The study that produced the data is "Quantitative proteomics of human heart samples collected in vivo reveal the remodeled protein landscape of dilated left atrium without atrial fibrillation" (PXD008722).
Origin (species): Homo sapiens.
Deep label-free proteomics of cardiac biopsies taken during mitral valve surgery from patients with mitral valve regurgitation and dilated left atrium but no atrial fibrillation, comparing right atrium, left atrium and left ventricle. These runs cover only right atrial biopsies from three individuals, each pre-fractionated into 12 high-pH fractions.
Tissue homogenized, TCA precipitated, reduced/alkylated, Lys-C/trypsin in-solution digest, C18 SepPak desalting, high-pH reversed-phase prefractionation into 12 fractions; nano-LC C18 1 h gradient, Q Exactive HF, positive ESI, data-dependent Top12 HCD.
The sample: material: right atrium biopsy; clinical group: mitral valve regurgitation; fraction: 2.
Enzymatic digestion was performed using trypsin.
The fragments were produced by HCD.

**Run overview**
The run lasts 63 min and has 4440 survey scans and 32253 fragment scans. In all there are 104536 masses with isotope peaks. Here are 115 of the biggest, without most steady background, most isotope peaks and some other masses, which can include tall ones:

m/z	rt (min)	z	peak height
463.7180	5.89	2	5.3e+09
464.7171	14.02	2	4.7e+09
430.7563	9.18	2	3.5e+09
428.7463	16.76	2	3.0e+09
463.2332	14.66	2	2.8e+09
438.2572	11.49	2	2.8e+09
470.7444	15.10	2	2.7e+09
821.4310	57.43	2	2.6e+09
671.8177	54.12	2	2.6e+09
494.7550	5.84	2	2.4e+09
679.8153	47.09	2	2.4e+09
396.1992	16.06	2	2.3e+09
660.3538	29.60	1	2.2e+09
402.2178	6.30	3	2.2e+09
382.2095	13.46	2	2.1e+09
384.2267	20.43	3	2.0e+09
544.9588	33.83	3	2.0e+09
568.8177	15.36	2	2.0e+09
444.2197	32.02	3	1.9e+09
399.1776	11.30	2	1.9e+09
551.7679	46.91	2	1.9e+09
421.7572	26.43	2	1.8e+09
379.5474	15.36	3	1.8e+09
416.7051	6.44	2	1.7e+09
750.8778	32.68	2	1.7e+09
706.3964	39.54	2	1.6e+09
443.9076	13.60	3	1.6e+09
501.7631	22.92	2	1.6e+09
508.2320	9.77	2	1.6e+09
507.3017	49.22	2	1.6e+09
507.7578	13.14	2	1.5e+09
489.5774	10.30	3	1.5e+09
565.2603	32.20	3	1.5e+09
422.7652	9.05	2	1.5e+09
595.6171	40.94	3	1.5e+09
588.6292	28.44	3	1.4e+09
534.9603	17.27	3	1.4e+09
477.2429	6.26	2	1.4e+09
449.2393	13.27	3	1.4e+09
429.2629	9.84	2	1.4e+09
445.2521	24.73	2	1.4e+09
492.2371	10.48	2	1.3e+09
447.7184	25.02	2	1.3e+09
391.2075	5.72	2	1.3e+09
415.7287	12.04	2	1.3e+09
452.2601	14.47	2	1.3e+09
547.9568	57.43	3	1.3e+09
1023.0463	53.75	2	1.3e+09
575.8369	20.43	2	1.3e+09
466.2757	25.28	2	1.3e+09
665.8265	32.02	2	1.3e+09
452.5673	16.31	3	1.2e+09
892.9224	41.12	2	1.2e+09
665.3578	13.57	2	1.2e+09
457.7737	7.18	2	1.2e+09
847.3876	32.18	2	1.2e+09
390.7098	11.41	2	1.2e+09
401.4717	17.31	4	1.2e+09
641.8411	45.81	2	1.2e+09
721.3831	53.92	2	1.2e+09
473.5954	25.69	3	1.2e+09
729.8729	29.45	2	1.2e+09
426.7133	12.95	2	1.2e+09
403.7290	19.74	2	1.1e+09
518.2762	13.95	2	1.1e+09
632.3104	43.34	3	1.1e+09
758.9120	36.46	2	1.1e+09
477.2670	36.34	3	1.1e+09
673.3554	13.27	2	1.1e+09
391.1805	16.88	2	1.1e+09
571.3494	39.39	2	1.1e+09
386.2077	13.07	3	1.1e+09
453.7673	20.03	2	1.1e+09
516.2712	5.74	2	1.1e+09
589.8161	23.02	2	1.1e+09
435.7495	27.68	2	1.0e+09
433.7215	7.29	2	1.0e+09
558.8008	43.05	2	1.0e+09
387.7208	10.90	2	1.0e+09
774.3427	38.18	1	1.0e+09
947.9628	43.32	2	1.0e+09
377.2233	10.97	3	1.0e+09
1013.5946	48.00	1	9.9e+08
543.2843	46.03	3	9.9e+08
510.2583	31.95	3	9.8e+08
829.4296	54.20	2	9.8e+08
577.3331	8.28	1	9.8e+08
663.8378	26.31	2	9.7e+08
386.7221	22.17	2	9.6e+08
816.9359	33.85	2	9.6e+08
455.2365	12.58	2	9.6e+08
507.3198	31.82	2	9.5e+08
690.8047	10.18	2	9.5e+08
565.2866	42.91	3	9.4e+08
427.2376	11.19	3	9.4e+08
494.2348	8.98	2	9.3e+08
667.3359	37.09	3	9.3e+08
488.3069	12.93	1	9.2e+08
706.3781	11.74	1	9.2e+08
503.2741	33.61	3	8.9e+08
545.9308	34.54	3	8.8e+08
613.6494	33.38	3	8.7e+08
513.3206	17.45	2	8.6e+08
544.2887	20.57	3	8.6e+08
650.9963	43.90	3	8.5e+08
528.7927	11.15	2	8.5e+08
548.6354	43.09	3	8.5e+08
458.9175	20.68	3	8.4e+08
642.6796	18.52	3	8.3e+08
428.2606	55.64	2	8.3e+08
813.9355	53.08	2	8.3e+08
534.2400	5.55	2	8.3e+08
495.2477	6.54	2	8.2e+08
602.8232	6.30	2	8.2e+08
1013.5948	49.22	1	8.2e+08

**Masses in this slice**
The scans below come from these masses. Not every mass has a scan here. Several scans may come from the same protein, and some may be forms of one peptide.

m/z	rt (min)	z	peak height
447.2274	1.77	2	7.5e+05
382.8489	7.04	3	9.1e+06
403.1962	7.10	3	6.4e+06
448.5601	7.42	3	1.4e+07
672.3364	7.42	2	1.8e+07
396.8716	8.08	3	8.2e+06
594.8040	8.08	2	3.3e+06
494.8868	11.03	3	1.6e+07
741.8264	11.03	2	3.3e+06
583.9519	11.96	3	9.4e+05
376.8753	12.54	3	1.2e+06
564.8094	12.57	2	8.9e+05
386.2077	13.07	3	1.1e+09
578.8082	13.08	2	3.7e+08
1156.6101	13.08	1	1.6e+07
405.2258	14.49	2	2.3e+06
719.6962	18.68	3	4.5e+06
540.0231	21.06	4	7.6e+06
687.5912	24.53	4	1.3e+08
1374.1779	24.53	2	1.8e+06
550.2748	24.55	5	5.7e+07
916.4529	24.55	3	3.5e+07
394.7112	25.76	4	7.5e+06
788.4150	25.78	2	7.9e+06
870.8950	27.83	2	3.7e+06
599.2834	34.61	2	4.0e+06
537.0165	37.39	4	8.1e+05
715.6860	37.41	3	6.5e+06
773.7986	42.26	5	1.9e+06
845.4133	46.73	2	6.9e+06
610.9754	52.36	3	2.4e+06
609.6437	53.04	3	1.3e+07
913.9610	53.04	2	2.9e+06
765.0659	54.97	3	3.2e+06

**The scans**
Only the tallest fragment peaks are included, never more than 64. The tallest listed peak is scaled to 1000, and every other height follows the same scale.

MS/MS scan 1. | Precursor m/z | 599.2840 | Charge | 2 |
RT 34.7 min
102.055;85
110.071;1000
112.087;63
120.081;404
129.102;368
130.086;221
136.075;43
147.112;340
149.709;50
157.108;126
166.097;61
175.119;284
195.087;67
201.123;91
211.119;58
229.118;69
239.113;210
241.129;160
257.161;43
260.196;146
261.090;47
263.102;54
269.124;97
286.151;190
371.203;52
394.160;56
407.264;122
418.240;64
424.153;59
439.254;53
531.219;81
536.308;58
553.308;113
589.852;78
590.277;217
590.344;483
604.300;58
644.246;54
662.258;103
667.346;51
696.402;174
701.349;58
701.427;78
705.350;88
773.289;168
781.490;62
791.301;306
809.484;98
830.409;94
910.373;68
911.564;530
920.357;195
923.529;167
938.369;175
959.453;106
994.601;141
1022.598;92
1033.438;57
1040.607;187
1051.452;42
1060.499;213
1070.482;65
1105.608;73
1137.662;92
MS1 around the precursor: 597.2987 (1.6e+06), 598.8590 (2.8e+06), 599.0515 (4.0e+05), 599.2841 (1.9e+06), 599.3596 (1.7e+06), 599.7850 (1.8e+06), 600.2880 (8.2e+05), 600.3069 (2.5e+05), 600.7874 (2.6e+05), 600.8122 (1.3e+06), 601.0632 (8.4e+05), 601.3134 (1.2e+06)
Top candidate: HTEYMEFLK
ID confidence: 99%
Peak labels:
- 110.07: immonium H
- 120.08: immonium F
- 129.10: y1-H2O
- 147.11: y1
- 791.30: b6
- 130.09: y1-NH3
- 590.28: precursor-H2O^2
- 1060.50: y8
- 239.11: b2
- 920.36: b7-H2O
- 938.37: b7
- 773.29: b6-H2O
- 260.20: y2
- 407.26: y3
- 959.45: y7
- 662.26: b5
- 830.41: y6
- 102.06: immonium E
- 531.22: b4
- 910.37: a7
- 424.15: internal EYM
- 211.12: a2
- 536.31: y4
- 1033.44: b8-H2O
- 394.16: internal TEY
- 644.25: b5-H2O
- 667.35: y5
- 261.09: internal ME
- 136.08: immonium Y
- 1051.45: b8
Probably co-isolated: REPLSLINVR, 2+, precursor 598.86. Ions: y1 175.12, b2 286.15, b6 696.40, y6 701.43, b7 809.48, y8 911.56, b8 923.53, b9 1022.60, y9 1040.61

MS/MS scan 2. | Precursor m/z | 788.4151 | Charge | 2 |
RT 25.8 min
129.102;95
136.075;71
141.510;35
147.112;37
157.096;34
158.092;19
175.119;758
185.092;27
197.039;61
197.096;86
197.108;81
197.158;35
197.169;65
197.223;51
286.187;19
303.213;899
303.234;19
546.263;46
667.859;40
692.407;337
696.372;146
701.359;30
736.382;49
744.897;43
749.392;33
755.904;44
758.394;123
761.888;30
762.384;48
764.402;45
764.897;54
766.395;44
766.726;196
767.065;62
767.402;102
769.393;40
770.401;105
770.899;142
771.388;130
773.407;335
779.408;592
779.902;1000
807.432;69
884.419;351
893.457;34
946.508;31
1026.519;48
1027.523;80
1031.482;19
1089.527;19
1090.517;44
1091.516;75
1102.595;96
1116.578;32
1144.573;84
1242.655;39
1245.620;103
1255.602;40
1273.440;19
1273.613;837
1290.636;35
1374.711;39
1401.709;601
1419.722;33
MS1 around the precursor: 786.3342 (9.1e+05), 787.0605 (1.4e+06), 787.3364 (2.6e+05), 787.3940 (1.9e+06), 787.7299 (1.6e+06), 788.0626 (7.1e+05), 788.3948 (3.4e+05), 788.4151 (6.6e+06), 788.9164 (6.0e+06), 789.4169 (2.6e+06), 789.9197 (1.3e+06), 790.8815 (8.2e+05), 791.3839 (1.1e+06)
Top candidate: SPGSQGVRDFIEKR
ID confidence: 99%
Peak labels:
- 779.90: precursor-NH3^2
- 303.21: y2
- 1273.61: b12
- 175.12: y1
- 1401.71: b13
- 779.41: precursor-H2O^2
- 884.42: b9
- 692.41: y5
- 696.37: y12^2
- 1245.62: a12
- 1102.60: y9-NH3
- 1144.57: b11
- 807.43: y6
- 736.38: y13-NH3^2
- 744.90: y13^2
- 1255.60: b12-H2O
- 667.86: y11^2
- 769.39: b8
- 1374.71: y12-NH3
- 157.10: a2
- 1116.58: a11
- 946.51: y7-NH3
- 701.36: b13^2
- 185.09: b2
- 158.09: y1-NH3
- 1031.48: b10
- 286.19: y2-NH3

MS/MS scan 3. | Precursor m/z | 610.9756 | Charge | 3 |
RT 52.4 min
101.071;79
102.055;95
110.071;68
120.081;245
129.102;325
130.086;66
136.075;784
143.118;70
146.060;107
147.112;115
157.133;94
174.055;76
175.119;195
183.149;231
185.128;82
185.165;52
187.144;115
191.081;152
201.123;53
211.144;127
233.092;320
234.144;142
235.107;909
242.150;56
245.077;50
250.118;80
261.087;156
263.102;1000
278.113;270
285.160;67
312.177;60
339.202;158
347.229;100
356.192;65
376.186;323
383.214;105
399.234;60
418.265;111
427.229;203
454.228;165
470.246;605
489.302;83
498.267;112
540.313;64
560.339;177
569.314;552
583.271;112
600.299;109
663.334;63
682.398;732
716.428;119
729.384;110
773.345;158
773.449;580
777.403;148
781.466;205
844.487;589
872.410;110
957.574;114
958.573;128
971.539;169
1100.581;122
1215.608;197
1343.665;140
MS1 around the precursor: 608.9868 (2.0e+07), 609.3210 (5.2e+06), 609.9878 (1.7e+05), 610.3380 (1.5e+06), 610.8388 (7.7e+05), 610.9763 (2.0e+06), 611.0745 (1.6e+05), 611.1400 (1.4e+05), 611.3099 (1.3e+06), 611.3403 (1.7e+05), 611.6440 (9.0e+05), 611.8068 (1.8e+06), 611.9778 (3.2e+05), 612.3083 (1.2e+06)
Top candidate: YNPLQDEW[Trp->Kynurenin]VLVSAHR
ID confidence: 90%
Peak labels:
- 136.08: immonium Y
- 682.40: y6
- 470.25: y4
- 569.31: y5
- 278.11: b2
- 781.47: y7
- 1215.61: y10
- 175.12: y1
- 971.54: y8
- 454.23: internal PLQD
- 339.20: internal PLQ
- 773.35: internal PLQDEW[Trp->Kynurenin]
- 261.09: b2-NH3
- 777.40: y13^2
- 1343.67: y11
- 1100.58: y9
- 583.27: internal PLQDE
- 383.21: y3
- 102.06: immonium E
- 250.12: a2
- 101.07: immonium Q
- 110.07: immonium H
- 285.16: y5^2
- 663.33: y11-H2O^2
- 312.18: y2

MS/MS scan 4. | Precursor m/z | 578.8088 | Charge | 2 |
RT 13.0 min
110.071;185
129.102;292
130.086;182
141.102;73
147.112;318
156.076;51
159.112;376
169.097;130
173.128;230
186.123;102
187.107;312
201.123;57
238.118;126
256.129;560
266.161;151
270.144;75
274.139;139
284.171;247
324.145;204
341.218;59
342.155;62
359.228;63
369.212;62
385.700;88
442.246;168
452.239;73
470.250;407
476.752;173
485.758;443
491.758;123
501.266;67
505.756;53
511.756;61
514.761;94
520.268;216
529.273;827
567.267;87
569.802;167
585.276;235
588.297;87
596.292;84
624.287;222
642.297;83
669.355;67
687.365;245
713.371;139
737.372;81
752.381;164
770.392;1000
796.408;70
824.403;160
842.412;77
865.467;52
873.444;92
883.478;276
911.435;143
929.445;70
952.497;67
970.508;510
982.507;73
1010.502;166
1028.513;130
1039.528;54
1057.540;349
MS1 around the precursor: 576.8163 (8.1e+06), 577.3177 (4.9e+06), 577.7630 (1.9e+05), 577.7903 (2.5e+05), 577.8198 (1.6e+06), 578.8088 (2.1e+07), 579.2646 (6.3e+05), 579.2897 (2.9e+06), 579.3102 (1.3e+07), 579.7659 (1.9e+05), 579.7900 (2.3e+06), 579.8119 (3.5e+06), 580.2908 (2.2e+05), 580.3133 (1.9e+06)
Top candidate: VSSLGKDWHK
ID confidence: 99%
Peak labels:
- 770.39: y6
- 529.27: y9^2
- 256.13: b3-H2O
- 970.51: y8
- 485.76: y8^2
- 470.25: y3
- 159.11: a2
- 1057.54: y9
- 147.11: y1
- 187.11: b2
- 129.10: y1-H2O
- 883.48: y7
- 284.17: y2
- 687.37: b7
- 585.28: y4
- 173.13: internal SL-CO
- 520.27: y9-H2O^2
- 324.15: internal WH
- 110.07: immonium H
- 130.09: y1-NH3
- 476.75: y8-H2O^2
- 442.25: y7^2
- 569.80: precursor-H2O^2
- 1010.50: b9
- 752.38: y6-H2O
- 266.16: y2-H2O
- 713.37: y5
- 274.14: b3
- 169.10: b2-H2O
- 186.12: internal GK
- 873.44: b8
- 385.70: y6^2
- 567.27: y4-H2O
- 982.51: a9
- 452.24: y3-H2O
- 952.50: y8-H2O
- 669.36: b7-H2O
- 369.21: b4-H2O
- 201.12: internal SL
- 1039.53: y9-H2O
- 505.76: b9^2
- 865.47: y7-H2O

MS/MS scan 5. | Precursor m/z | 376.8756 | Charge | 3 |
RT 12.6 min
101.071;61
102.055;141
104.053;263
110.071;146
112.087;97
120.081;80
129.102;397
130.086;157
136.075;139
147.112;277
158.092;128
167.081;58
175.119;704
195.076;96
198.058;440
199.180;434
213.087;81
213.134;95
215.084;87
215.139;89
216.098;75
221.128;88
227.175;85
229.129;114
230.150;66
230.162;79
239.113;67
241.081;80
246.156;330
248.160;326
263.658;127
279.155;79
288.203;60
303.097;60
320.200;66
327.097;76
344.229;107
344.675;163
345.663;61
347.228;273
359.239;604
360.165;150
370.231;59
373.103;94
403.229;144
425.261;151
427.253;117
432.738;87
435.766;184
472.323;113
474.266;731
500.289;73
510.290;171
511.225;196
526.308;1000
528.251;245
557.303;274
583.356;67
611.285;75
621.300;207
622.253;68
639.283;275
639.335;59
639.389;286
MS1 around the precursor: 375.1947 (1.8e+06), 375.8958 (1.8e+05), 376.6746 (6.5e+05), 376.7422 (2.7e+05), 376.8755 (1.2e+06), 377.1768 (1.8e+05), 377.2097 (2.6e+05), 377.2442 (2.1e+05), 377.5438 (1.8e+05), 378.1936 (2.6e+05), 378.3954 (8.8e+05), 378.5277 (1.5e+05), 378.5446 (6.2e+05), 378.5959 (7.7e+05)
Top candidate: EENRQILAR
ID confidence: 99%
Peak labels:
- 175.12: y1
- 359.24: y3
- 246.16: y2
- 639.28: b5-H2O
- 528.25: internal ENRQ
- 511.23: b4-H2O
- 435.77: y7^2
- 102.06: a1
- 158.09: y1-NH3
- 427.25: y7-NH3^2
- 229.13: y2-NH3
- 472.32: y4
- 112.09: immonium R-NH3
- 241.08: b2-H2O
- 500.29: y8^2
- 583.36: y5-NH3
- 101.07: immonium Q
- 370.23: y6-NH3^2

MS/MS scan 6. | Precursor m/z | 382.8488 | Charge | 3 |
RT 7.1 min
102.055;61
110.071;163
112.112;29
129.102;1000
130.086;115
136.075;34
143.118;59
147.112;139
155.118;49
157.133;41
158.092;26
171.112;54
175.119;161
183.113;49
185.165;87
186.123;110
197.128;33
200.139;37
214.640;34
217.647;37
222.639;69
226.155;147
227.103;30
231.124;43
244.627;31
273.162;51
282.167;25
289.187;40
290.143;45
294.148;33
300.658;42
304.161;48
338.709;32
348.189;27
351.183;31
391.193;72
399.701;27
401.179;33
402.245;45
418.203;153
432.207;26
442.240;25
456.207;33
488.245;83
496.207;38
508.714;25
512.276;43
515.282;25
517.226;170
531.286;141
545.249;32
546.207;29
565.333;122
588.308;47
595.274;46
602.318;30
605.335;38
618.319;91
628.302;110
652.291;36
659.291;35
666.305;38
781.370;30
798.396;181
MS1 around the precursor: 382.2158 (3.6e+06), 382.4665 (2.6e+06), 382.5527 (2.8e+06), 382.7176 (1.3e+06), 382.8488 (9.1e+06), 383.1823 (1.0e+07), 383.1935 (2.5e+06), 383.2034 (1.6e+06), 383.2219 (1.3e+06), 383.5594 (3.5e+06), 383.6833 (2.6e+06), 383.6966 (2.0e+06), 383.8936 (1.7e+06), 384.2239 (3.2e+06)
Top candidate: LC[Carbamidomethyl]RDNPSER
ID confidence: 90%
Peak labels:
- 517.23: y8^2
- 175.12: y1
- 488.25: y4
- 391.19: y3
- 102.06: immonium E
- 304.16: y2
- 659.29: b5
- 545.25: b4
- 244.63: y4^2
- 158.09: y1-NH3
- 508.71: y8-NH3^2

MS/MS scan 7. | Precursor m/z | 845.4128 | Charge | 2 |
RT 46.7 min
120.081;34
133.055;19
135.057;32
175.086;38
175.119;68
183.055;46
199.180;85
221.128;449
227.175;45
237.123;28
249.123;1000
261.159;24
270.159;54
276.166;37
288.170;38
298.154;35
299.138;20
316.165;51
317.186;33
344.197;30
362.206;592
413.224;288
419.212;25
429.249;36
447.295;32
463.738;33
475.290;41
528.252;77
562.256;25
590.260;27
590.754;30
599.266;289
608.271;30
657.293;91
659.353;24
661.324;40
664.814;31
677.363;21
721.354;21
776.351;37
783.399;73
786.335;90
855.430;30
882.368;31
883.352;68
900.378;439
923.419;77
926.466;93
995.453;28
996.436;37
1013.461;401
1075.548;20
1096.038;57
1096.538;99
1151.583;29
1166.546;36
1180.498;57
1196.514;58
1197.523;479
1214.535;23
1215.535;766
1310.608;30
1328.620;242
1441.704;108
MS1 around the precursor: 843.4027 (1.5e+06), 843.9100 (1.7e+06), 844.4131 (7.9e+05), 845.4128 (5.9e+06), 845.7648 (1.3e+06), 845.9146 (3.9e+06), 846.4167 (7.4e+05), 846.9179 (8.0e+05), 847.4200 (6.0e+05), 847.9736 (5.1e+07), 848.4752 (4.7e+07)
Top candidate: unassigned

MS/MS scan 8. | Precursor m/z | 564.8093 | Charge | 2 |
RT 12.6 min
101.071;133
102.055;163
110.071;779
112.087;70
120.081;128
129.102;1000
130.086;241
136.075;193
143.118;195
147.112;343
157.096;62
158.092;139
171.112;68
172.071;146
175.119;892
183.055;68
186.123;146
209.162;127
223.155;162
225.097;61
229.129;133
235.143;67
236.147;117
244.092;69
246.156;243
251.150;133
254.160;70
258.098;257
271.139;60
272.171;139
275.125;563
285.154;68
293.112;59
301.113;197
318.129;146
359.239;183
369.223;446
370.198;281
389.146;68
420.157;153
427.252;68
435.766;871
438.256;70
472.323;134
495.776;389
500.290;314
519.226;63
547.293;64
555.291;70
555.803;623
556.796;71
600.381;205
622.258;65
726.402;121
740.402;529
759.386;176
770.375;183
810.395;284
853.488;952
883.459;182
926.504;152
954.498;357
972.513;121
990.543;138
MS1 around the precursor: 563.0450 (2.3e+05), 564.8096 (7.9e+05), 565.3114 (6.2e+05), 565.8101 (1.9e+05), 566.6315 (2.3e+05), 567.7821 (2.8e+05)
The same neutral mass as scan 5, in a different charge state and at about the same time. Recurring here: that scan's y1, y2, y3, y4, y7^2 and y8^2.
Top candidate: EENRQILAR
ID confidence: 99%
Peak labels:
- 175.12: y1
- 435.77: y7^2
- 555.80: precursor-H2O^2
- 954.50: b8
- 500.29: y8^2
- 246.16: y2
- 600.38: y5
- 359.24: y3
- 770.38: b6
- 883.46: b7
- 102.06: a1
- 926.50: a8
- 158.09: y1-NH3
- 472.32: y4
- 101.07: immonium Q
- 229.13: y2-NH3
- 112.09: immonium R-NH3
- 427.25: y7-NH3^2

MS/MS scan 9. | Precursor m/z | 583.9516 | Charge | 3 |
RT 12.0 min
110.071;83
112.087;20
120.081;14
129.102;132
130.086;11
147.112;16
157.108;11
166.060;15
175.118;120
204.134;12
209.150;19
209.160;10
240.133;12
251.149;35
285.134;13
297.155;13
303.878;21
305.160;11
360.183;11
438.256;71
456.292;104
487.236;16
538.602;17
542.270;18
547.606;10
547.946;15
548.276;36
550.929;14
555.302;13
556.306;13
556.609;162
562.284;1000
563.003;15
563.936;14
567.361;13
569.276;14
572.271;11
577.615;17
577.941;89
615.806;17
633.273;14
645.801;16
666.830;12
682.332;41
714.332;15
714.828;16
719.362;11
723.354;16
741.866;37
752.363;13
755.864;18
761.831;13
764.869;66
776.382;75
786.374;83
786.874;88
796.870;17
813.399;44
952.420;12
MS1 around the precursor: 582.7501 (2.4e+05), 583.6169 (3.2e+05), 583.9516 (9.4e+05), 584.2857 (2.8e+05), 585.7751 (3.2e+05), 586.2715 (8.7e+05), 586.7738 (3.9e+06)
Top candidate: RM[Oxidation]NTNPSRGPYHFR picked at isotope +1
ID confidence: 98%
Peak labels:
- 562.28: precursor-CH4SO^3
- 175.12: y1
- 577.94: precursor-NH3^3
- 110.07: immonium H
- 776.38: y6
- 764.87: y13-CH4SO^2
- 112.09: immonium R-NH3
- 796.87: y13^2
- 577.62: precursor-H2O^3
- 615.81: y10^2
- 723.35: y12^2
- 487.24: b8^2
- 714.83: b12^2 isotope
- 645.80: b11^2
- 714.33: b12^2
- 633.27: b5
- 569.28: b5-CH4SO
- 120.08: immonium F
- 157.11: y1-H2O
- 360.18: y5^2
- 719.36: y5
- 305.16: y2-NH3

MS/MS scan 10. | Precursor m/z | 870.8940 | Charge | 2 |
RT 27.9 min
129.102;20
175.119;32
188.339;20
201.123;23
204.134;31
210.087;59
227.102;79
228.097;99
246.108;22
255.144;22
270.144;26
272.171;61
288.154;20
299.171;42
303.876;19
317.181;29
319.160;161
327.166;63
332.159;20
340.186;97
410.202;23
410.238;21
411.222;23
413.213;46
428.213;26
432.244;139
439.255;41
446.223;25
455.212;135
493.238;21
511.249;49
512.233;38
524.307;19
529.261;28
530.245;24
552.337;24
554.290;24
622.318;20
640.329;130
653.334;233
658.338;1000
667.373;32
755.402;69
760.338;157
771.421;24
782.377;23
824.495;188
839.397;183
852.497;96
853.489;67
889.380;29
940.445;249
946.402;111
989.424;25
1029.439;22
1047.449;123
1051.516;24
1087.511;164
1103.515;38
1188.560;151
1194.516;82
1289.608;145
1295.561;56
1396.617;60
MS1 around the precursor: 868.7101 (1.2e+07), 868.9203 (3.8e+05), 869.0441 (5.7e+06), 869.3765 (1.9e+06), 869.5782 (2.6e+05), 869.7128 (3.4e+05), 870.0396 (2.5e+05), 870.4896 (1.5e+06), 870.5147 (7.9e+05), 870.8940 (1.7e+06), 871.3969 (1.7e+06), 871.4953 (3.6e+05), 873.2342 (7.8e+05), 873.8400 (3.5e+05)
Top candidate: ASSVTTFTGEP[Oxidation]NTC[Carbamidomethyl]PR
ID confidence: 70%
Close rivals: something unlisted [30%]
Peak labels:
- 760.34: y6
- 1047.45: y9
- 946.40: y8
- 228.10: b3-H2O
- 1194.52: y10
- 327.17: b4-H2O
- 272.17: y2
- 1396.62: y12
- 1295.56: y11
- 175.12: y1
- 889.38: y7
- 529.26: b6-H2O
- 428.21: b5-H2O
- 446.22: b5
- 255.14: y2-NH3
- 1029.44: y9-H2O
- 246.11: b3

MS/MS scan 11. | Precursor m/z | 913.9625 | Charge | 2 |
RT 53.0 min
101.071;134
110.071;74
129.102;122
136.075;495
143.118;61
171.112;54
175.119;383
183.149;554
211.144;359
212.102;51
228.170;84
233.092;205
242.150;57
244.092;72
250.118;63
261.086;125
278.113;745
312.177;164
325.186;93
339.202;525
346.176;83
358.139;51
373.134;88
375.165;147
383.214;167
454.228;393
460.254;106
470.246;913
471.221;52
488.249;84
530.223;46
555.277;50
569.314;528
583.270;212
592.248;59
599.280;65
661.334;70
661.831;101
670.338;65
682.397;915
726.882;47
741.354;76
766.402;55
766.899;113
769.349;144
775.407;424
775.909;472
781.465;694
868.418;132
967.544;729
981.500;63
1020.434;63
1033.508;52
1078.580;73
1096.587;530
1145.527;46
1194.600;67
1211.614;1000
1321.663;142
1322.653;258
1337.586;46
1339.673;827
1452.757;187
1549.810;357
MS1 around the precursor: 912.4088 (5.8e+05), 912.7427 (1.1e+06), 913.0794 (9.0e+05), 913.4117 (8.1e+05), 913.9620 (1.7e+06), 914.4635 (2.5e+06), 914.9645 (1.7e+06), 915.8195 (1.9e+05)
Compared with scan 3, the neutral mass is about 3.99 Da lighter. The peaks in common include that scan's b2, y1, y2, y3, y4, y5, y6 and y7. Moved by the same mass, divided by the ion's charge: scan 3's y8 to 967.54, y9 to 1096.59, y10 to 1211.61, y11 to 1339.67, y13^2 to 775.41.
Top candidate: YNPLQDEWVLVSAHR
ID confidence: 99%
Peak labels:
- 1211.61: y10
- 682.40: y6
- 470.25: y4
- 1339.67: y11
- 278.11: b2
- 967.54: y8
- 781.47: y7
- 183.15: internal PL-CO
- 1096.59: y9
- 569.31: y5
- 339.20: internal PLQ
- 136.08: immonium Y
- 775.91: y13^2 isotope
- 775.41: y13^2
- 454.23: internal PLQD
- 175.12: y1
- 211.14: internal PL
- 1549.81: y13
- 1322.65: y11-NH3
- 583.27: internal PLQDE
- 1452.76: y12
- 383.21: y3
- 312.18: y2
- 375.17: b3
- 769.35: internal PLQDEW
- 1321.66: y11-H2O
- 101.07: immonium Q
- 261.09: b2-NH3
- 766.90: y13-NH3^2
- 460.25: a4
- 661.83: y11-NH3^2
- 325.19: internal NPL
- 373.13: internal QDE
- 488.25: b4
- 110.07: immonium H
- 1078.58: y9-H2O
- 244.09: internal QD
- 661.33: y11-H2O^2
- 670.34: y11^2
- 599.28: b5-NH3
- 250.12: a2
- 242.15: internal LQ
- 766.40: y13-H2O^2
- 471.22: b4-NH3
- 212.10: internal NP
- 358.14: b3-NH3
- 726.88: y12^2
- 1145.53: b9
- 530.22: internal DEWV

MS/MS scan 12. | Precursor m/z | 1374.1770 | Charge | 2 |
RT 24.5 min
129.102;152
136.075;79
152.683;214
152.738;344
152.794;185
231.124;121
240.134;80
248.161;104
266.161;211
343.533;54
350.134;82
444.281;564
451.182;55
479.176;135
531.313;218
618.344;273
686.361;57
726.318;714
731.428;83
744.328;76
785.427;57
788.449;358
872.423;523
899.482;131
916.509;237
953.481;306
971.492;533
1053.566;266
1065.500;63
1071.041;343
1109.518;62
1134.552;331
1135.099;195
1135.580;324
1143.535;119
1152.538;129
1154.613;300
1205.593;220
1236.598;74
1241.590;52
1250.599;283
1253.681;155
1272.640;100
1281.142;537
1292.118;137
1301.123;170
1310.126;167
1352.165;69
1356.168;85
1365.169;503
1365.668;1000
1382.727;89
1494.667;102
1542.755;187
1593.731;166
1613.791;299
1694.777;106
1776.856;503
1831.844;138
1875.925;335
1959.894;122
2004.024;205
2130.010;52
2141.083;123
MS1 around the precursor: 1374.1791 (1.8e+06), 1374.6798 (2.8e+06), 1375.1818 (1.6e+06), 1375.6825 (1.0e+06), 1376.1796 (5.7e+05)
Top candidate: ADYEKHKVYAC[Carbamidomethyl]EVTHQGLSSPVTK
ID confidence: 99%
Peak labels:
- 1365.67: precursor-NH3^2
- 726.32: b6-H2O
- 444.28: y4
- 1281.14: y22^2
- 971.49: b8
- 872.42: b7
- 1776.86: y16
- 1365.17: precursor-H2O^2
- 788.45: y8
- 1071.04: y19^2
- 1875.93: y17
- 1134.55: b9
- 953.48: b8-H2O
- 1154.61: y11
- 1613.79: y15
- 1250.60: b22^2
- 618.34: y6
- 1053.57: y10
- 916.51: y9
- 1205.59: b10
- 531.31: y5
- 266.16: internal KH
- 2004.02: y18
- 1135.10: y20^2
- 1542.76: y14
- 1301.12: b23^2
- 1593.73: b13
- 1253.68: y12
- 129.10: y1-H2O
- 1831.84: b15
- 1292.12: b23-H2O^2
- 479.18: b4
- 899.48: y9-NH3
- 1152.54: b20^2
- 2141.08: y19
- 1959.89: b16
- 1143.54: b20-H2O^2
- 1694.78: b14
- 248.16: y2
- 1494.67: b12
- 1272.64: y22-NH3^2
- 1382.73: y13
- 731.43: y7
- 350.13: b3
- 136.08: immonium Y
- 744.33: b6
- 1065.50: b18^2
- 451.18: a4
- 1241.59: b22-H2O^2
- 2130.01: b18

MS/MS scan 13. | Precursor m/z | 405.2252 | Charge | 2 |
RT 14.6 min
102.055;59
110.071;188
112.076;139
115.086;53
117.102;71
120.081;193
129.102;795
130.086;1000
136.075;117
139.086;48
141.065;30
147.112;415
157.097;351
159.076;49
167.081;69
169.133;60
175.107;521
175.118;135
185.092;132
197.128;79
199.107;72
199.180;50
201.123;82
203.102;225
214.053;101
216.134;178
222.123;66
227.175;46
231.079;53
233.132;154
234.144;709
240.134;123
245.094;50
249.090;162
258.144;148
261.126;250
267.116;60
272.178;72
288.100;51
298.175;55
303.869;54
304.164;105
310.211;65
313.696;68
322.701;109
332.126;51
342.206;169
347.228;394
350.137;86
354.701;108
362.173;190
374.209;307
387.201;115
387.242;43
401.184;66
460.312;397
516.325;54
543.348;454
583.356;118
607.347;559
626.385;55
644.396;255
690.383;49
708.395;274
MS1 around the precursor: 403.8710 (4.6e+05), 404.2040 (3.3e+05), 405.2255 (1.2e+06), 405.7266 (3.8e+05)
Top candidate: TTM[Oxidation]LLSK
ID confidence: 99%
Peak labels:
- 130.09: y1-NH3
- 129.10: y1-H2O
- 234.14: y2
- 607.35: y5
- 175.11: a2
- 543.35: y5-CH4SO
- 147.11: y1
- 460.31: y4
- 347.23: y3
- 374.21: internal M[Oxidation]LL
- 708.40: y6
- 644.40: y6-CH4SO
- 261.13: internal M[Oxidation]L
- 203.10: b2
- 362.17: internal TM[Oxidation]L
- 216.13: y2-H2O
- 249.09: internal TM[Oxidation]
- 233.13: internal M[Oxidation]L-CO
- 185.09: b2-H2O
- 322.70: y6-CH4SO^2
- 354.70: y6^2
- 350.14: b3
- 201.12: internal LS
- 231.08: internal TM[Oxidation]-H2O
- 332.13: b3-H2O
- 199.18: internal LL-CO
- 690.38: y6-H2O
- 227.18: internal LL

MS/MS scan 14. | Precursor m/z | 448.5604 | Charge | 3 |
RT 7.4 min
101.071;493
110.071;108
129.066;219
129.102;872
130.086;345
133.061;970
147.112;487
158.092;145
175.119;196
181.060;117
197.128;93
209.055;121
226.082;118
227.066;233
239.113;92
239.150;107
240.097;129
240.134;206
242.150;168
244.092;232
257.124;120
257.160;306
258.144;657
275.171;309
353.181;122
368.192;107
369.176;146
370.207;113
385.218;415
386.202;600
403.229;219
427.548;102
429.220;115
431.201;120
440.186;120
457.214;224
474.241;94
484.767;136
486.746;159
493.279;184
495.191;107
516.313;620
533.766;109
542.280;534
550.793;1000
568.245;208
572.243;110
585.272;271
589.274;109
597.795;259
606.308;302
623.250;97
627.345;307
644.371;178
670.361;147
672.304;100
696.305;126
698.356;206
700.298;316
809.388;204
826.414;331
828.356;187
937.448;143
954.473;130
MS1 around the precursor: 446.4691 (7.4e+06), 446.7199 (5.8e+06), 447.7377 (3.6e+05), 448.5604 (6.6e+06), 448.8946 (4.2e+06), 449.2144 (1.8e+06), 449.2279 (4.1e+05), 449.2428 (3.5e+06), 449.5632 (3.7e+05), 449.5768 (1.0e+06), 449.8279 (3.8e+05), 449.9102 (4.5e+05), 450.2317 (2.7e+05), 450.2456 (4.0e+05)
Top candidate: DQDRGQQLQQK
ID confidence: 99%
Peak labels:
- 550.79: y9^2
- 129.10: y1-H2O
- 258.14: y2-NH3
- 516.31: y4
- 386.20: y3-NH3
- 542.28: y9-NH3^2
- 101.07: immonium Q
- 147.11: y1
- 385.22: y3-H2O
- 130.09: y1-NH3
- 700.30: b6
- 275.17: y2
- 627.35: y5-NH3
- 257.16: y2-H2O
- 606.31: y10-NH3^2
- 227.07: b2-NH3
- 244.09: b2
- 457.21: internal QDRG
- 403.23: y3
- 828.36: b7
- 493.28: y8^2
- 644.37: y5
- 242.15: internal QL
- 484.77: y8-NH3^2
- 257.12: internal QQ
- 226.08: b2-H2O
- 370.21: internal QQL
- 572.24: b5
- 672.30: a6

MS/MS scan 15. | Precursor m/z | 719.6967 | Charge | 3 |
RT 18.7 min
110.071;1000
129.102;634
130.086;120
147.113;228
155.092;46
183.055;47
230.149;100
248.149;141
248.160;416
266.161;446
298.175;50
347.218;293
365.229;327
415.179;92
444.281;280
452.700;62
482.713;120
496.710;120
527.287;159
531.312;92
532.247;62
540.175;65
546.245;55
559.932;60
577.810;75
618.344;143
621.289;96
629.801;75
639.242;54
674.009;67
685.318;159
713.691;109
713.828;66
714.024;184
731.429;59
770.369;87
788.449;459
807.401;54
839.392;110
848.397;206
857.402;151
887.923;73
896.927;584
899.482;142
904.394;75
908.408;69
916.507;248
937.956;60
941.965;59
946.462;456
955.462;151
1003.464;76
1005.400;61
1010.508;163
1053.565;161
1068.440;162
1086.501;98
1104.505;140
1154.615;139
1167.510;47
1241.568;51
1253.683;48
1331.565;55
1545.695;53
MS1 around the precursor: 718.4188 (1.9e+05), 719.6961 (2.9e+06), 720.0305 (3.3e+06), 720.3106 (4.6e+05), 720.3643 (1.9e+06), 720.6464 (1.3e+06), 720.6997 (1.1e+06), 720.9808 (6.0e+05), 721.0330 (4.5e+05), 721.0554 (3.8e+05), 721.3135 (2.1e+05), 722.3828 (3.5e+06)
Top candidate: unassigned

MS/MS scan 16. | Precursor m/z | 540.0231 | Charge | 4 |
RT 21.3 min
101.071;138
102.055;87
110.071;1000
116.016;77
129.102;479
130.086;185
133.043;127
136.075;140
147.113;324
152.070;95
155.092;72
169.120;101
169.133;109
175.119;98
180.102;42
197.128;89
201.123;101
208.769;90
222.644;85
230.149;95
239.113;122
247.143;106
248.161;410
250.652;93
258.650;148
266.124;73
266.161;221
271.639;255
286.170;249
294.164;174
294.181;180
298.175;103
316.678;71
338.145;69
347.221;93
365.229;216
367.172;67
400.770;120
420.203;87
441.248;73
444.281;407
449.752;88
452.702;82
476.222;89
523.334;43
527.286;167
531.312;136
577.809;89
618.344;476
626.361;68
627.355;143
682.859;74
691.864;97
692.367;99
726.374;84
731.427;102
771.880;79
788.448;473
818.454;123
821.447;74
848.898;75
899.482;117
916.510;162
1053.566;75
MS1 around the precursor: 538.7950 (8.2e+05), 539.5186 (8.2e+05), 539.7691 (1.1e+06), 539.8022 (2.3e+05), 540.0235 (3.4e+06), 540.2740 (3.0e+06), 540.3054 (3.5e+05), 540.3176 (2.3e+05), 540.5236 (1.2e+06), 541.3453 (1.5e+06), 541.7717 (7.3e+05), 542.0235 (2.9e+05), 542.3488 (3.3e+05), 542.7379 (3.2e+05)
Top candidate: unassigned

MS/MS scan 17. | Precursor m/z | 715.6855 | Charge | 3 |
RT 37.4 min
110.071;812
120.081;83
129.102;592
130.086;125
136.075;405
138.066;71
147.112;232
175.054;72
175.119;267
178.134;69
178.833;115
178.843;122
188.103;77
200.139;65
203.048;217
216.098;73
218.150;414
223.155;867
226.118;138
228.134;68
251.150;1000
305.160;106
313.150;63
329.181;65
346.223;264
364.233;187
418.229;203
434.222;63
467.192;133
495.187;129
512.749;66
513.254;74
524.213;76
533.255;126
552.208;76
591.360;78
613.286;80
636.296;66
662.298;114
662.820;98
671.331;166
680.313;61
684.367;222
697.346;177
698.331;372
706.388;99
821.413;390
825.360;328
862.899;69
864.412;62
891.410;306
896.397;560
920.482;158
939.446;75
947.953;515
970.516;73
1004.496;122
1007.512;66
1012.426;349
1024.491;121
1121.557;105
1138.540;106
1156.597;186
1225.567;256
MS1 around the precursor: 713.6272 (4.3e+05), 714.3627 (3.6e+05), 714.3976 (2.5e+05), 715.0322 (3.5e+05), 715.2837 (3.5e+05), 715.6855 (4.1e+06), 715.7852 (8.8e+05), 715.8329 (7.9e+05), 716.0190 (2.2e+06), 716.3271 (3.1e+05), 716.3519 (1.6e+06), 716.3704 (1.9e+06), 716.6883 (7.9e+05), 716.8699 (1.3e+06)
Top candidate: HLIGGLDDVSNKAYEDAEAK
ID confidence: 99%
Peak labels:
- 251.15: b2
- 223.16: a2
- 110.07: immonium H
- 129.10: y1-H2O
- 896.40: y8
- 947.95: y18^2
- 218.15: y2
- 136.08: immonium Y
- 821.41: b8
- 825.36: y7
- 891.41: y17^2
- 346.22: b3-H2O
- 1225.57: y11
- 147.11: y1
- 418.23: y4
- 364.23: b3
- 920.48: b9
- 533.26: y5
- 130.09: y1-NH3
- 1004.50: y19^2
- 1024.49: y9
- 662.30: y6
- 1138.54: y10
- 1121.56: b11
- 706.39: b7
- 662.82: y12^2
- 613.29: y11^2
- 591.36: b6
- 939.45: y18-NH3^2
- 513.25: y9^2 isotope
- 862.90: y16^2
- 228.13: internal IGG
- 1007.51: b10
- 512.75: y9^2
- 329.18: y3-H2O
- 200.14: y2-H2O
- 864.41: b16^2

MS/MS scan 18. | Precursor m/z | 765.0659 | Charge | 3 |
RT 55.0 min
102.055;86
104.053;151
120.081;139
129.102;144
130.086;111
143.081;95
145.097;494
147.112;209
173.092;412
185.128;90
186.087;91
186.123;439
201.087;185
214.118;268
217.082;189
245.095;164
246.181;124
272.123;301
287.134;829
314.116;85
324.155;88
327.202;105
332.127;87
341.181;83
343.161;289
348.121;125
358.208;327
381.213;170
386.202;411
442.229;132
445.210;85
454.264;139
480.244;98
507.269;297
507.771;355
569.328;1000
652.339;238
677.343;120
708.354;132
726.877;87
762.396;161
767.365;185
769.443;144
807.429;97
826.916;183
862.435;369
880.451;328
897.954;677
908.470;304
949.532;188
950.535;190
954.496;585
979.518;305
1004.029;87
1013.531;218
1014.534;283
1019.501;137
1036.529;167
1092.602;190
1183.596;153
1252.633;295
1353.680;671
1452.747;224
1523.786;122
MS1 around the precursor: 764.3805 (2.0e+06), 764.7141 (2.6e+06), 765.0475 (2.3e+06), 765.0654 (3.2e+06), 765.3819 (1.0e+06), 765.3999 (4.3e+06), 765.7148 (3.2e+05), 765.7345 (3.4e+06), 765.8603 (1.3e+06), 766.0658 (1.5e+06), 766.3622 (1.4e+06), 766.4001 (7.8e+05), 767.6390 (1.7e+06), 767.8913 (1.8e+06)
Top candidate: TANVIAAEAVTC[Carbamidomethyl]LVIDRDSFK
ID confidence: 99%
Peak labels:
- 287.13: b3
- 897.95: y16^2
- 1353.68: y11
- 954.50: y17^2
- 145.10: a2
- 186.12: internal NV-CO
- 173.09: b2
- 386.20: b4
- 862.44: y15^2
- 880.45: y7
- 358.21: a4
- 979.52: y8
- 272.12: internal AAE
- 1252.63: y10
- 343.16: internal AAEA
- 214.12: internal NV
- 652.34: y5
- 1452.75: y12
- 147.11: y1
- 1092.60: y9
- 767.37: y6
- 201.09: internal AE
- 826.92: y14^2
- 381.21: y3
- 762.40: y13^2
- 129.10: y1-H2O
- 120.08: immonium F
- 1523.79: y13
- 677.34: y11^2
- 130.09: y1-NH3
- 327.20: internal NVI
- 143.08: internal AA
- 186.09: internal AN
- 185.13: internal IA
- 1004.03: y18^2
- 726.88: y12^2
- 102.06: immonium E
Probably co-isolated: TDMFQTVDLFEGK, 2+, precursor 765.86. Ions: b2 217.08, b3 348.12, y4 480.24, y6 708.35, y8 908.47, y9 1036.53, y10 1183.60

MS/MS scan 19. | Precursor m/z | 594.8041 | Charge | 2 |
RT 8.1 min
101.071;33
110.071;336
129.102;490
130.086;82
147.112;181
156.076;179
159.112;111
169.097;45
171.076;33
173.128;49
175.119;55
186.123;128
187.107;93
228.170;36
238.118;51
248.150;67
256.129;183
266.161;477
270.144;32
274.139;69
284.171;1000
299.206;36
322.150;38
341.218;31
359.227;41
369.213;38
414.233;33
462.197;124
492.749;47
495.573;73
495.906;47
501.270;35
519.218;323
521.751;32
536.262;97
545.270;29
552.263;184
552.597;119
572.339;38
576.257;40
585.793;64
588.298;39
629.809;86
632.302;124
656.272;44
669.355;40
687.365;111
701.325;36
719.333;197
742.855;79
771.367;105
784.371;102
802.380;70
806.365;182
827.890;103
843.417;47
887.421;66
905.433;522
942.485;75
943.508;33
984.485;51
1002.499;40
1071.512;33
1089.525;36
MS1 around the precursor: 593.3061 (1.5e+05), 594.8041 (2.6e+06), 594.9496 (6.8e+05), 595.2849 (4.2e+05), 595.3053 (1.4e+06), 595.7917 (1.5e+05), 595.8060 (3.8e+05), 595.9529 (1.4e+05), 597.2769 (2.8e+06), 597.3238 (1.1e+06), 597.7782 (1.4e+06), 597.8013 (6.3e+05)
Relative to scan 4, this peptide measures about 31.99 Da heavier. Recurring here: scan 4's b2, b3, b7, y1 and y2. Moved by the same mass, divided by the ion's charge: that scan's b8 to 905.43, b9^2 to 521.75, y6 to 802.38, y8 to 1002.50, y9 to 1089.53.
Top candidate: VSSLGKDW[Dioxidation]HK
ID confidence: 90%
Peak labels:
- 284.17: y2
- 905.43: b8
- 129.10: y1-H2O
- 266.16: y2-H2O
- 110.07: immonium H
- 519.22: internal GKDW[Dioxidation]
- 256.13: b3-H2O
- 147.11: y1
- 186.12: internal GK
- 462.20: internal KDW[Dioxidation]
- 687.37: b7
- 159.11: a2
- 784.37: y6-H2O
- 536.26: y9-H2O^2
- 187.11: b2
- 130.09: y1-NH3
- 802.38: y6
- 274.14: b3
- 887.42: b8-H2O
- 585.79: precursor-H2O^2
- 984.49: y8-H2O
- 492.75: y8-H2O^2
- 169.10: b2-H2O
- 669.36: b7-H2O
- 1002.50: y8
- 572.34: b6
- 369.21: b4-H2O
- 299.21: internal LGK
- 1089.53: y9
- 1071.51: y9-H2O
- 414.23: internal LGKD
- 521.75: b9^2
- 545.27: y9^2

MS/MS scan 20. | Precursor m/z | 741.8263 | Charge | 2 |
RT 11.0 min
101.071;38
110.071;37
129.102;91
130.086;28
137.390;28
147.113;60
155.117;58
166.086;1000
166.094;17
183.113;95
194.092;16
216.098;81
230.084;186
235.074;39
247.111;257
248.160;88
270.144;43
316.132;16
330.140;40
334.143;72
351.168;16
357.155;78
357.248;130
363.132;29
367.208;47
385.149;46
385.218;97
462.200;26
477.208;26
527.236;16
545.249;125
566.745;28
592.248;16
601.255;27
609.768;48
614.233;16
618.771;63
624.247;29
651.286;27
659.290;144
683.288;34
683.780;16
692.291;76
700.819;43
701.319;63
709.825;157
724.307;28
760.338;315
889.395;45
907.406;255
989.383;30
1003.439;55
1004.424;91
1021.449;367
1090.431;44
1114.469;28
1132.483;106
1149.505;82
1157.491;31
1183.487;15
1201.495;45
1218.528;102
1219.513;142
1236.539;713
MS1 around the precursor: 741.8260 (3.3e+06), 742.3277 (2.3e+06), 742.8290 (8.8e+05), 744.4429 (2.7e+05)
Top candidate: VM[Oxidation]SQNFTNC[Carbamidomethyl]HTK
ID confidence: 99%
Peak labels:
- 1236.54: y10
- 1021.45: y8
- 760.34: y6
- 247.11: b2
- 907.41: y7
- 709.83: precursor-CH4SO^2
- 659.29: y5
- 1219.51: y10-NH3
- 545.25: y4
- 1132.48: y9-NH3
- 1218.53: y10-H2O
- 385.22: y3
- 183.11: b2-CH4SO
- 1004.42: y8-NH3
- 129.10: y1-H2O
- 248.16: y2
- 1149.51: y9
- 216.10: internal SQ
- 692.29: y11^2
- 334.14: b3
- 618.77: y10^2
- 147.11: y1
- 1003.44: y8-H2O
- 609.77: y10-H2O^2
- 367.21: y3-H2O
- 889.40: y7-H2O
- 270.14: b3-CH4SO
- 330.14: internal SQN
- 235.07: internal M[Oxidation]S
- 101.07: immonium Q
- 110.07: immonium H
- 683.29: y11-H2O^2
- 363.13: internal M[Oxidation]SQ
- 566.75: y9-NH3^2
- 130.09: y1-NH3
- 462.20: b4
- 477.21: internal SQNF
- 316.13: b3-H2O
- 527.24: y4-H2O
- 683.78: y11-NH3^2

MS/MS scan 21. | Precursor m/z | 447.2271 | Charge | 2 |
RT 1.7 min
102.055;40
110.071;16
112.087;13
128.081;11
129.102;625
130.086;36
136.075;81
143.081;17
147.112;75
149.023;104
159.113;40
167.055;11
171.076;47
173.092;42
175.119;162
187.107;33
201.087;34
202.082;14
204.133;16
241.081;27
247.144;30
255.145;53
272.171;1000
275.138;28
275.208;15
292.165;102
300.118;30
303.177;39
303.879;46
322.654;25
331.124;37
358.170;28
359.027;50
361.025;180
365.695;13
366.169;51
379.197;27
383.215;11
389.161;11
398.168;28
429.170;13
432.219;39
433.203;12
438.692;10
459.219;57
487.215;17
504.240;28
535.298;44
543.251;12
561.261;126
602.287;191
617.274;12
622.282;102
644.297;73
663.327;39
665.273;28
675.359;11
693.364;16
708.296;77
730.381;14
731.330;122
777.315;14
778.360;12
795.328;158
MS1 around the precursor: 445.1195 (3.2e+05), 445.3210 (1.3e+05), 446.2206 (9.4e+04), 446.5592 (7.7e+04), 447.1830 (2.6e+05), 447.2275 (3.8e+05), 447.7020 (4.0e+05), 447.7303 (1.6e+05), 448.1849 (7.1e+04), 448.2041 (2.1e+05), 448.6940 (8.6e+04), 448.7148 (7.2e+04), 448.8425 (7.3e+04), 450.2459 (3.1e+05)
Top candidate: YKSQDPR
ID confidence: 95%
Peak labels:
- 272.17: y2
- 602.29: y5
- 175.12: y1
- 622.28: b5
- 292.17: b2
- 136.08: immonium Y
- 459.22: internal KSQD
- 255.15: y2-NH3
- 331.12: internal SQD
- 275.14: b2-NH3
- 379.20: b3
- 730.38: y6
- 112.09: immonium R-NH3
- 365.70: y6^2

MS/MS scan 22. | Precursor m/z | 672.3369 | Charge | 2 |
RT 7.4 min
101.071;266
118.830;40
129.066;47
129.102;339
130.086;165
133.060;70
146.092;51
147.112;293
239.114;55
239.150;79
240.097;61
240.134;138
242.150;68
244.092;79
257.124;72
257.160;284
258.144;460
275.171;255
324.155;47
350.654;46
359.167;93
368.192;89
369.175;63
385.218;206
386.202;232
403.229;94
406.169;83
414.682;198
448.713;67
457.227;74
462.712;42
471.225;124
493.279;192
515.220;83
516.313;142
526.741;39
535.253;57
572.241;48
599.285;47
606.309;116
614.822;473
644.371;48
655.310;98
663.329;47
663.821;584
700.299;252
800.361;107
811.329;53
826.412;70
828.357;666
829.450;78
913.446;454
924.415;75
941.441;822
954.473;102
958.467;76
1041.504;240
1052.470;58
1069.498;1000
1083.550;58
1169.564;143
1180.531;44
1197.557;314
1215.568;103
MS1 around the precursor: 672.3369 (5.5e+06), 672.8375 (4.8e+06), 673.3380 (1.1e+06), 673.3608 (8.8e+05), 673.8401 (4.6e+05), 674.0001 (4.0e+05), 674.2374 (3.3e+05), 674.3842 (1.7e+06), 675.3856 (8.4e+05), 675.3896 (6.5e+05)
The same neutral mass as scan 14, in a different charge state and at about the same time. Shared peaks include that scan's b6, b7, y1, y2, y3, y4, y5 and y8^2.
Top candidate: DQDRGQQLQQK
ID confidence: 99%
Peak labels:
- 1069.50: b9
- 941.44: b8
- 828.36: b7
- 663.82: precursor-NH3^2
- 614.82: y10^2
- 258.14: y2-NH3
- 913.45: a8
- 129.10: y1-H2O
- 1197.56: b10
- 147.11: y1
- 257.16: y2-H2O
- 101.07: immonium Q
- 275.17: y2
- 700.30: b6
- 1041.50: a9
- 386.20: y3-NH3
- 385.22: y3-H2O
- 414.68: b7^2
- 493.28: y8^2
- 130.09: y1-NH3
- 1169.56: a10
- 516.31: y4
- 471.23: b8^2
- 606.31: y10-NH3^2
- 800.36: a7
- 403.23: y3
- 515.22: b4
- 406.17: b7-NH3^2
- 244.09: b2
- 829.45: y7
- 924.42: b8-NH3
- 257.12: internal QQ
- 242.15: internal QL
- 1083.55: y9-NH3
- 1052.47: b9-NH3
- 535.25: b9^2
- 811.33: b7-NH3
- 644.37: y5
- 572.24: b5
- 663.33: precursor-H2O^2
- 599.29: b10^2
- 350.65: b6^2
- 1180.53: b10-NH3
- 462.71: b8-NH3^2
- 526.74: b9-NH3^2

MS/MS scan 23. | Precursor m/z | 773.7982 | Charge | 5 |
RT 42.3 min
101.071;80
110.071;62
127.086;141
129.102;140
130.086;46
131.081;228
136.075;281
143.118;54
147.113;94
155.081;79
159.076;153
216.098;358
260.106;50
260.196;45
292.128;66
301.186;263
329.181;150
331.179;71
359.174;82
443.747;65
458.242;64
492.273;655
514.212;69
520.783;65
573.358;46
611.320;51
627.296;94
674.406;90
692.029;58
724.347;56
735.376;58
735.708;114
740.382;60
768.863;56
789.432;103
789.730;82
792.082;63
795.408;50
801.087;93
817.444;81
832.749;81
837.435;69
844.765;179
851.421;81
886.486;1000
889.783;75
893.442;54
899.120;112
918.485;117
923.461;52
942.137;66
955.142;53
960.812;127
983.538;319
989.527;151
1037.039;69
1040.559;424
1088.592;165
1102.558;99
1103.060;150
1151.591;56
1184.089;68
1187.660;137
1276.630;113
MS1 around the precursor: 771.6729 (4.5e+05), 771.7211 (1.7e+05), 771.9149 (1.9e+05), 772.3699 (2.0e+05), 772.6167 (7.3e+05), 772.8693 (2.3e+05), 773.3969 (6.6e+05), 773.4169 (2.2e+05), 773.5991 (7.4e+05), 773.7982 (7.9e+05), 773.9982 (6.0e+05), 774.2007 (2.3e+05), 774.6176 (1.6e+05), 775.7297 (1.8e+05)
Top candidate: SAGLPSHSSVISQHSKGSKSPDLLMYQGPPDTAEIIK picked at isotope +2
ID confidence: 85%
Close rivals: something unlisted [15%]
Peak labels:
- 886.49: y8
- 492.27: y9^2
- 1040.56: y10
- 216.10: b3
- 983.54: y9
- 136.08: immonium Y
- 301.19: a4
- 131.08: a2
- 844.77: b25^3
- 159.08: b2
- 329.18: b4
- 127.09: internal GP-CO
- 129.10: y1-H2O
- 960.81: b28^3
- 899.12: b26^3
- 789.43: y7
- 147.11: y1
- 627.30: internal PDTAEI
- 801.09: b24^3
- 674.41: y6
- 101.07: immonium Q
- 155.08: internal GP
- 514.21: internal PDTAE
- 292.13: internal YQ
- 443.75: y8^2
- 520.78: y10^2
- 110.07: immonium H
- 1151.59: y11-NH3
- 923.46: b10
- 573.36: y5
- 130.09: y1-NH3
- 260.20: y2

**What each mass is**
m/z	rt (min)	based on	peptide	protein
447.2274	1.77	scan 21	YKSQDPR	TKT
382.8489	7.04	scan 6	LC[Carbamidomethyl]RDNPSER	PRKG1
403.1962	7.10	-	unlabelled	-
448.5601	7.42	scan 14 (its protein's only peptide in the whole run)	DQDRGQQLQQK	SCRN2 (rests on one peptide)
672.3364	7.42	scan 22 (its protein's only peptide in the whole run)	DQDRGQQLQQK	SCRN2 (rests on one peptide)
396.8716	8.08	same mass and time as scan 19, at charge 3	VSSLGKDW[Dioxidation]HK	CRIP2
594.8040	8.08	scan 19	VSSLGKDW[Dioxidation]HK	CRIP2
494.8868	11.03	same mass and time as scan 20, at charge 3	VM[Oxidation]SQNFTNC[Carbamidomethyl]HTK	G3BP1
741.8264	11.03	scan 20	VM[Oxidation]SQNFTNC[Carbamidomethyl]HTK	G3BP1
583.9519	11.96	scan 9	RM[Oxidation]NTNPSRGPYHFR picked at isotope +1	RPL13A
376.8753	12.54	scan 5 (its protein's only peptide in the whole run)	EENRQILAR	PRKAR1B (rests on one peptide)
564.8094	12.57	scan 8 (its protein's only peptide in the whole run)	EENRQILAR	PRKAR1B (rests on one peptide)
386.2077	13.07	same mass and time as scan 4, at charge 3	VSSLGKDWHK	CRIP2
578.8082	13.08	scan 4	VSSLGKDWHK	CRIP2
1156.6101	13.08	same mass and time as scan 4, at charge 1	VSSLGKDWHK	CRIP2
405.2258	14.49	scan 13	TTM[Oxidation]LLSK	DCTN3
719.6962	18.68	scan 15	unlabelled	-
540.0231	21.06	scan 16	unlabelled	-
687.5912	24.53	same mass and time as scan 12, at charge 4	ADYEKHKVYAC[Carbamidomethyl]EVTHQGLSSPVTK	Immunoglobulin kappa light chain (P0DOX7) (or a close relative)
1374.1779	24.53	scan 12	ADYEKHKVYAC[Carbamidomethyl]EVTHQGLSSPVTK	Immunoglobulin kappa light chain (P0DOX7) (or a close relative)
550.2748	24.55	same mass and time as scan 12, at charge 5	ADYEKHKVYAC[Carbamidomethyl]EVTHQGLSSPVTK	Immunoglobulin kappa light chain (P0DOX7) (or a close relative)
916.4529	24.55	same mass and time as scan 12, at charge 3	ADYEKHKVYAC[Carbamidomethyl]EVTHQGLSSPVTK	Immunoglobulin kappa light chain (P0DOX7) (or a close relative)
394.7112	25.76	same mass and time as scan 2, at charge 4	SPGSQGVRDFIEKR	NDUFA2
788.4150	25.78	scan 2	SPGSQGVRDFIEKR	NDUFA2
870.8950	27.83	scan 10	ASSVTTFTGEP[Oxidation]NTC[Carbamidomethyl]PR (uncertain)	CRIP2, if the peptide is right
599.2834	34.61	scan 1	HTEYMEFLK	PRKG1
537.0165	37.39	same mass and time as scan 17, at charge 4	HLIGGLDDVSNKAYEDAEAK	PRKG1
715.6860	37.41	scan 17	HLIGGLDDVSNKAYEDAEAK	PRKG1
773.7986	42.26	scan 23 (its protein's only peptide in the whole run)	SAGLPSHSSVISQHSKGSKSPDLLMYQGPPDTAEIIK picked at isotope +2	KGD4 (rests on one peptide)
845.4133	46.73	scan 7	unlabelled	-
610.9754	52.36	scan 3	YNPLQDEW[Trp->Kynurenin]VLVSAHR	GALT
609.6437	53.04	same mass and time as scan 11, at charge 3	YNPLQDEWVLVSAHR	GALT
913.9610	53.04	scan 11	YNPLQDEWVLVSAHR	GALT
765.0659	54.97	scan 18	TANVIAAEAVTC[Carbamidomethyl]LVIDRDSFK	PRKG1

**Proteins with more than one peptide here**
- Scans 1, 6, 17 and 18: 4 peptides of cGMP-dependent protein kinase 1 (PRKG1, Q13976). These scans cover residues 209-217, 302-342 and 594-602 of its 671 residues.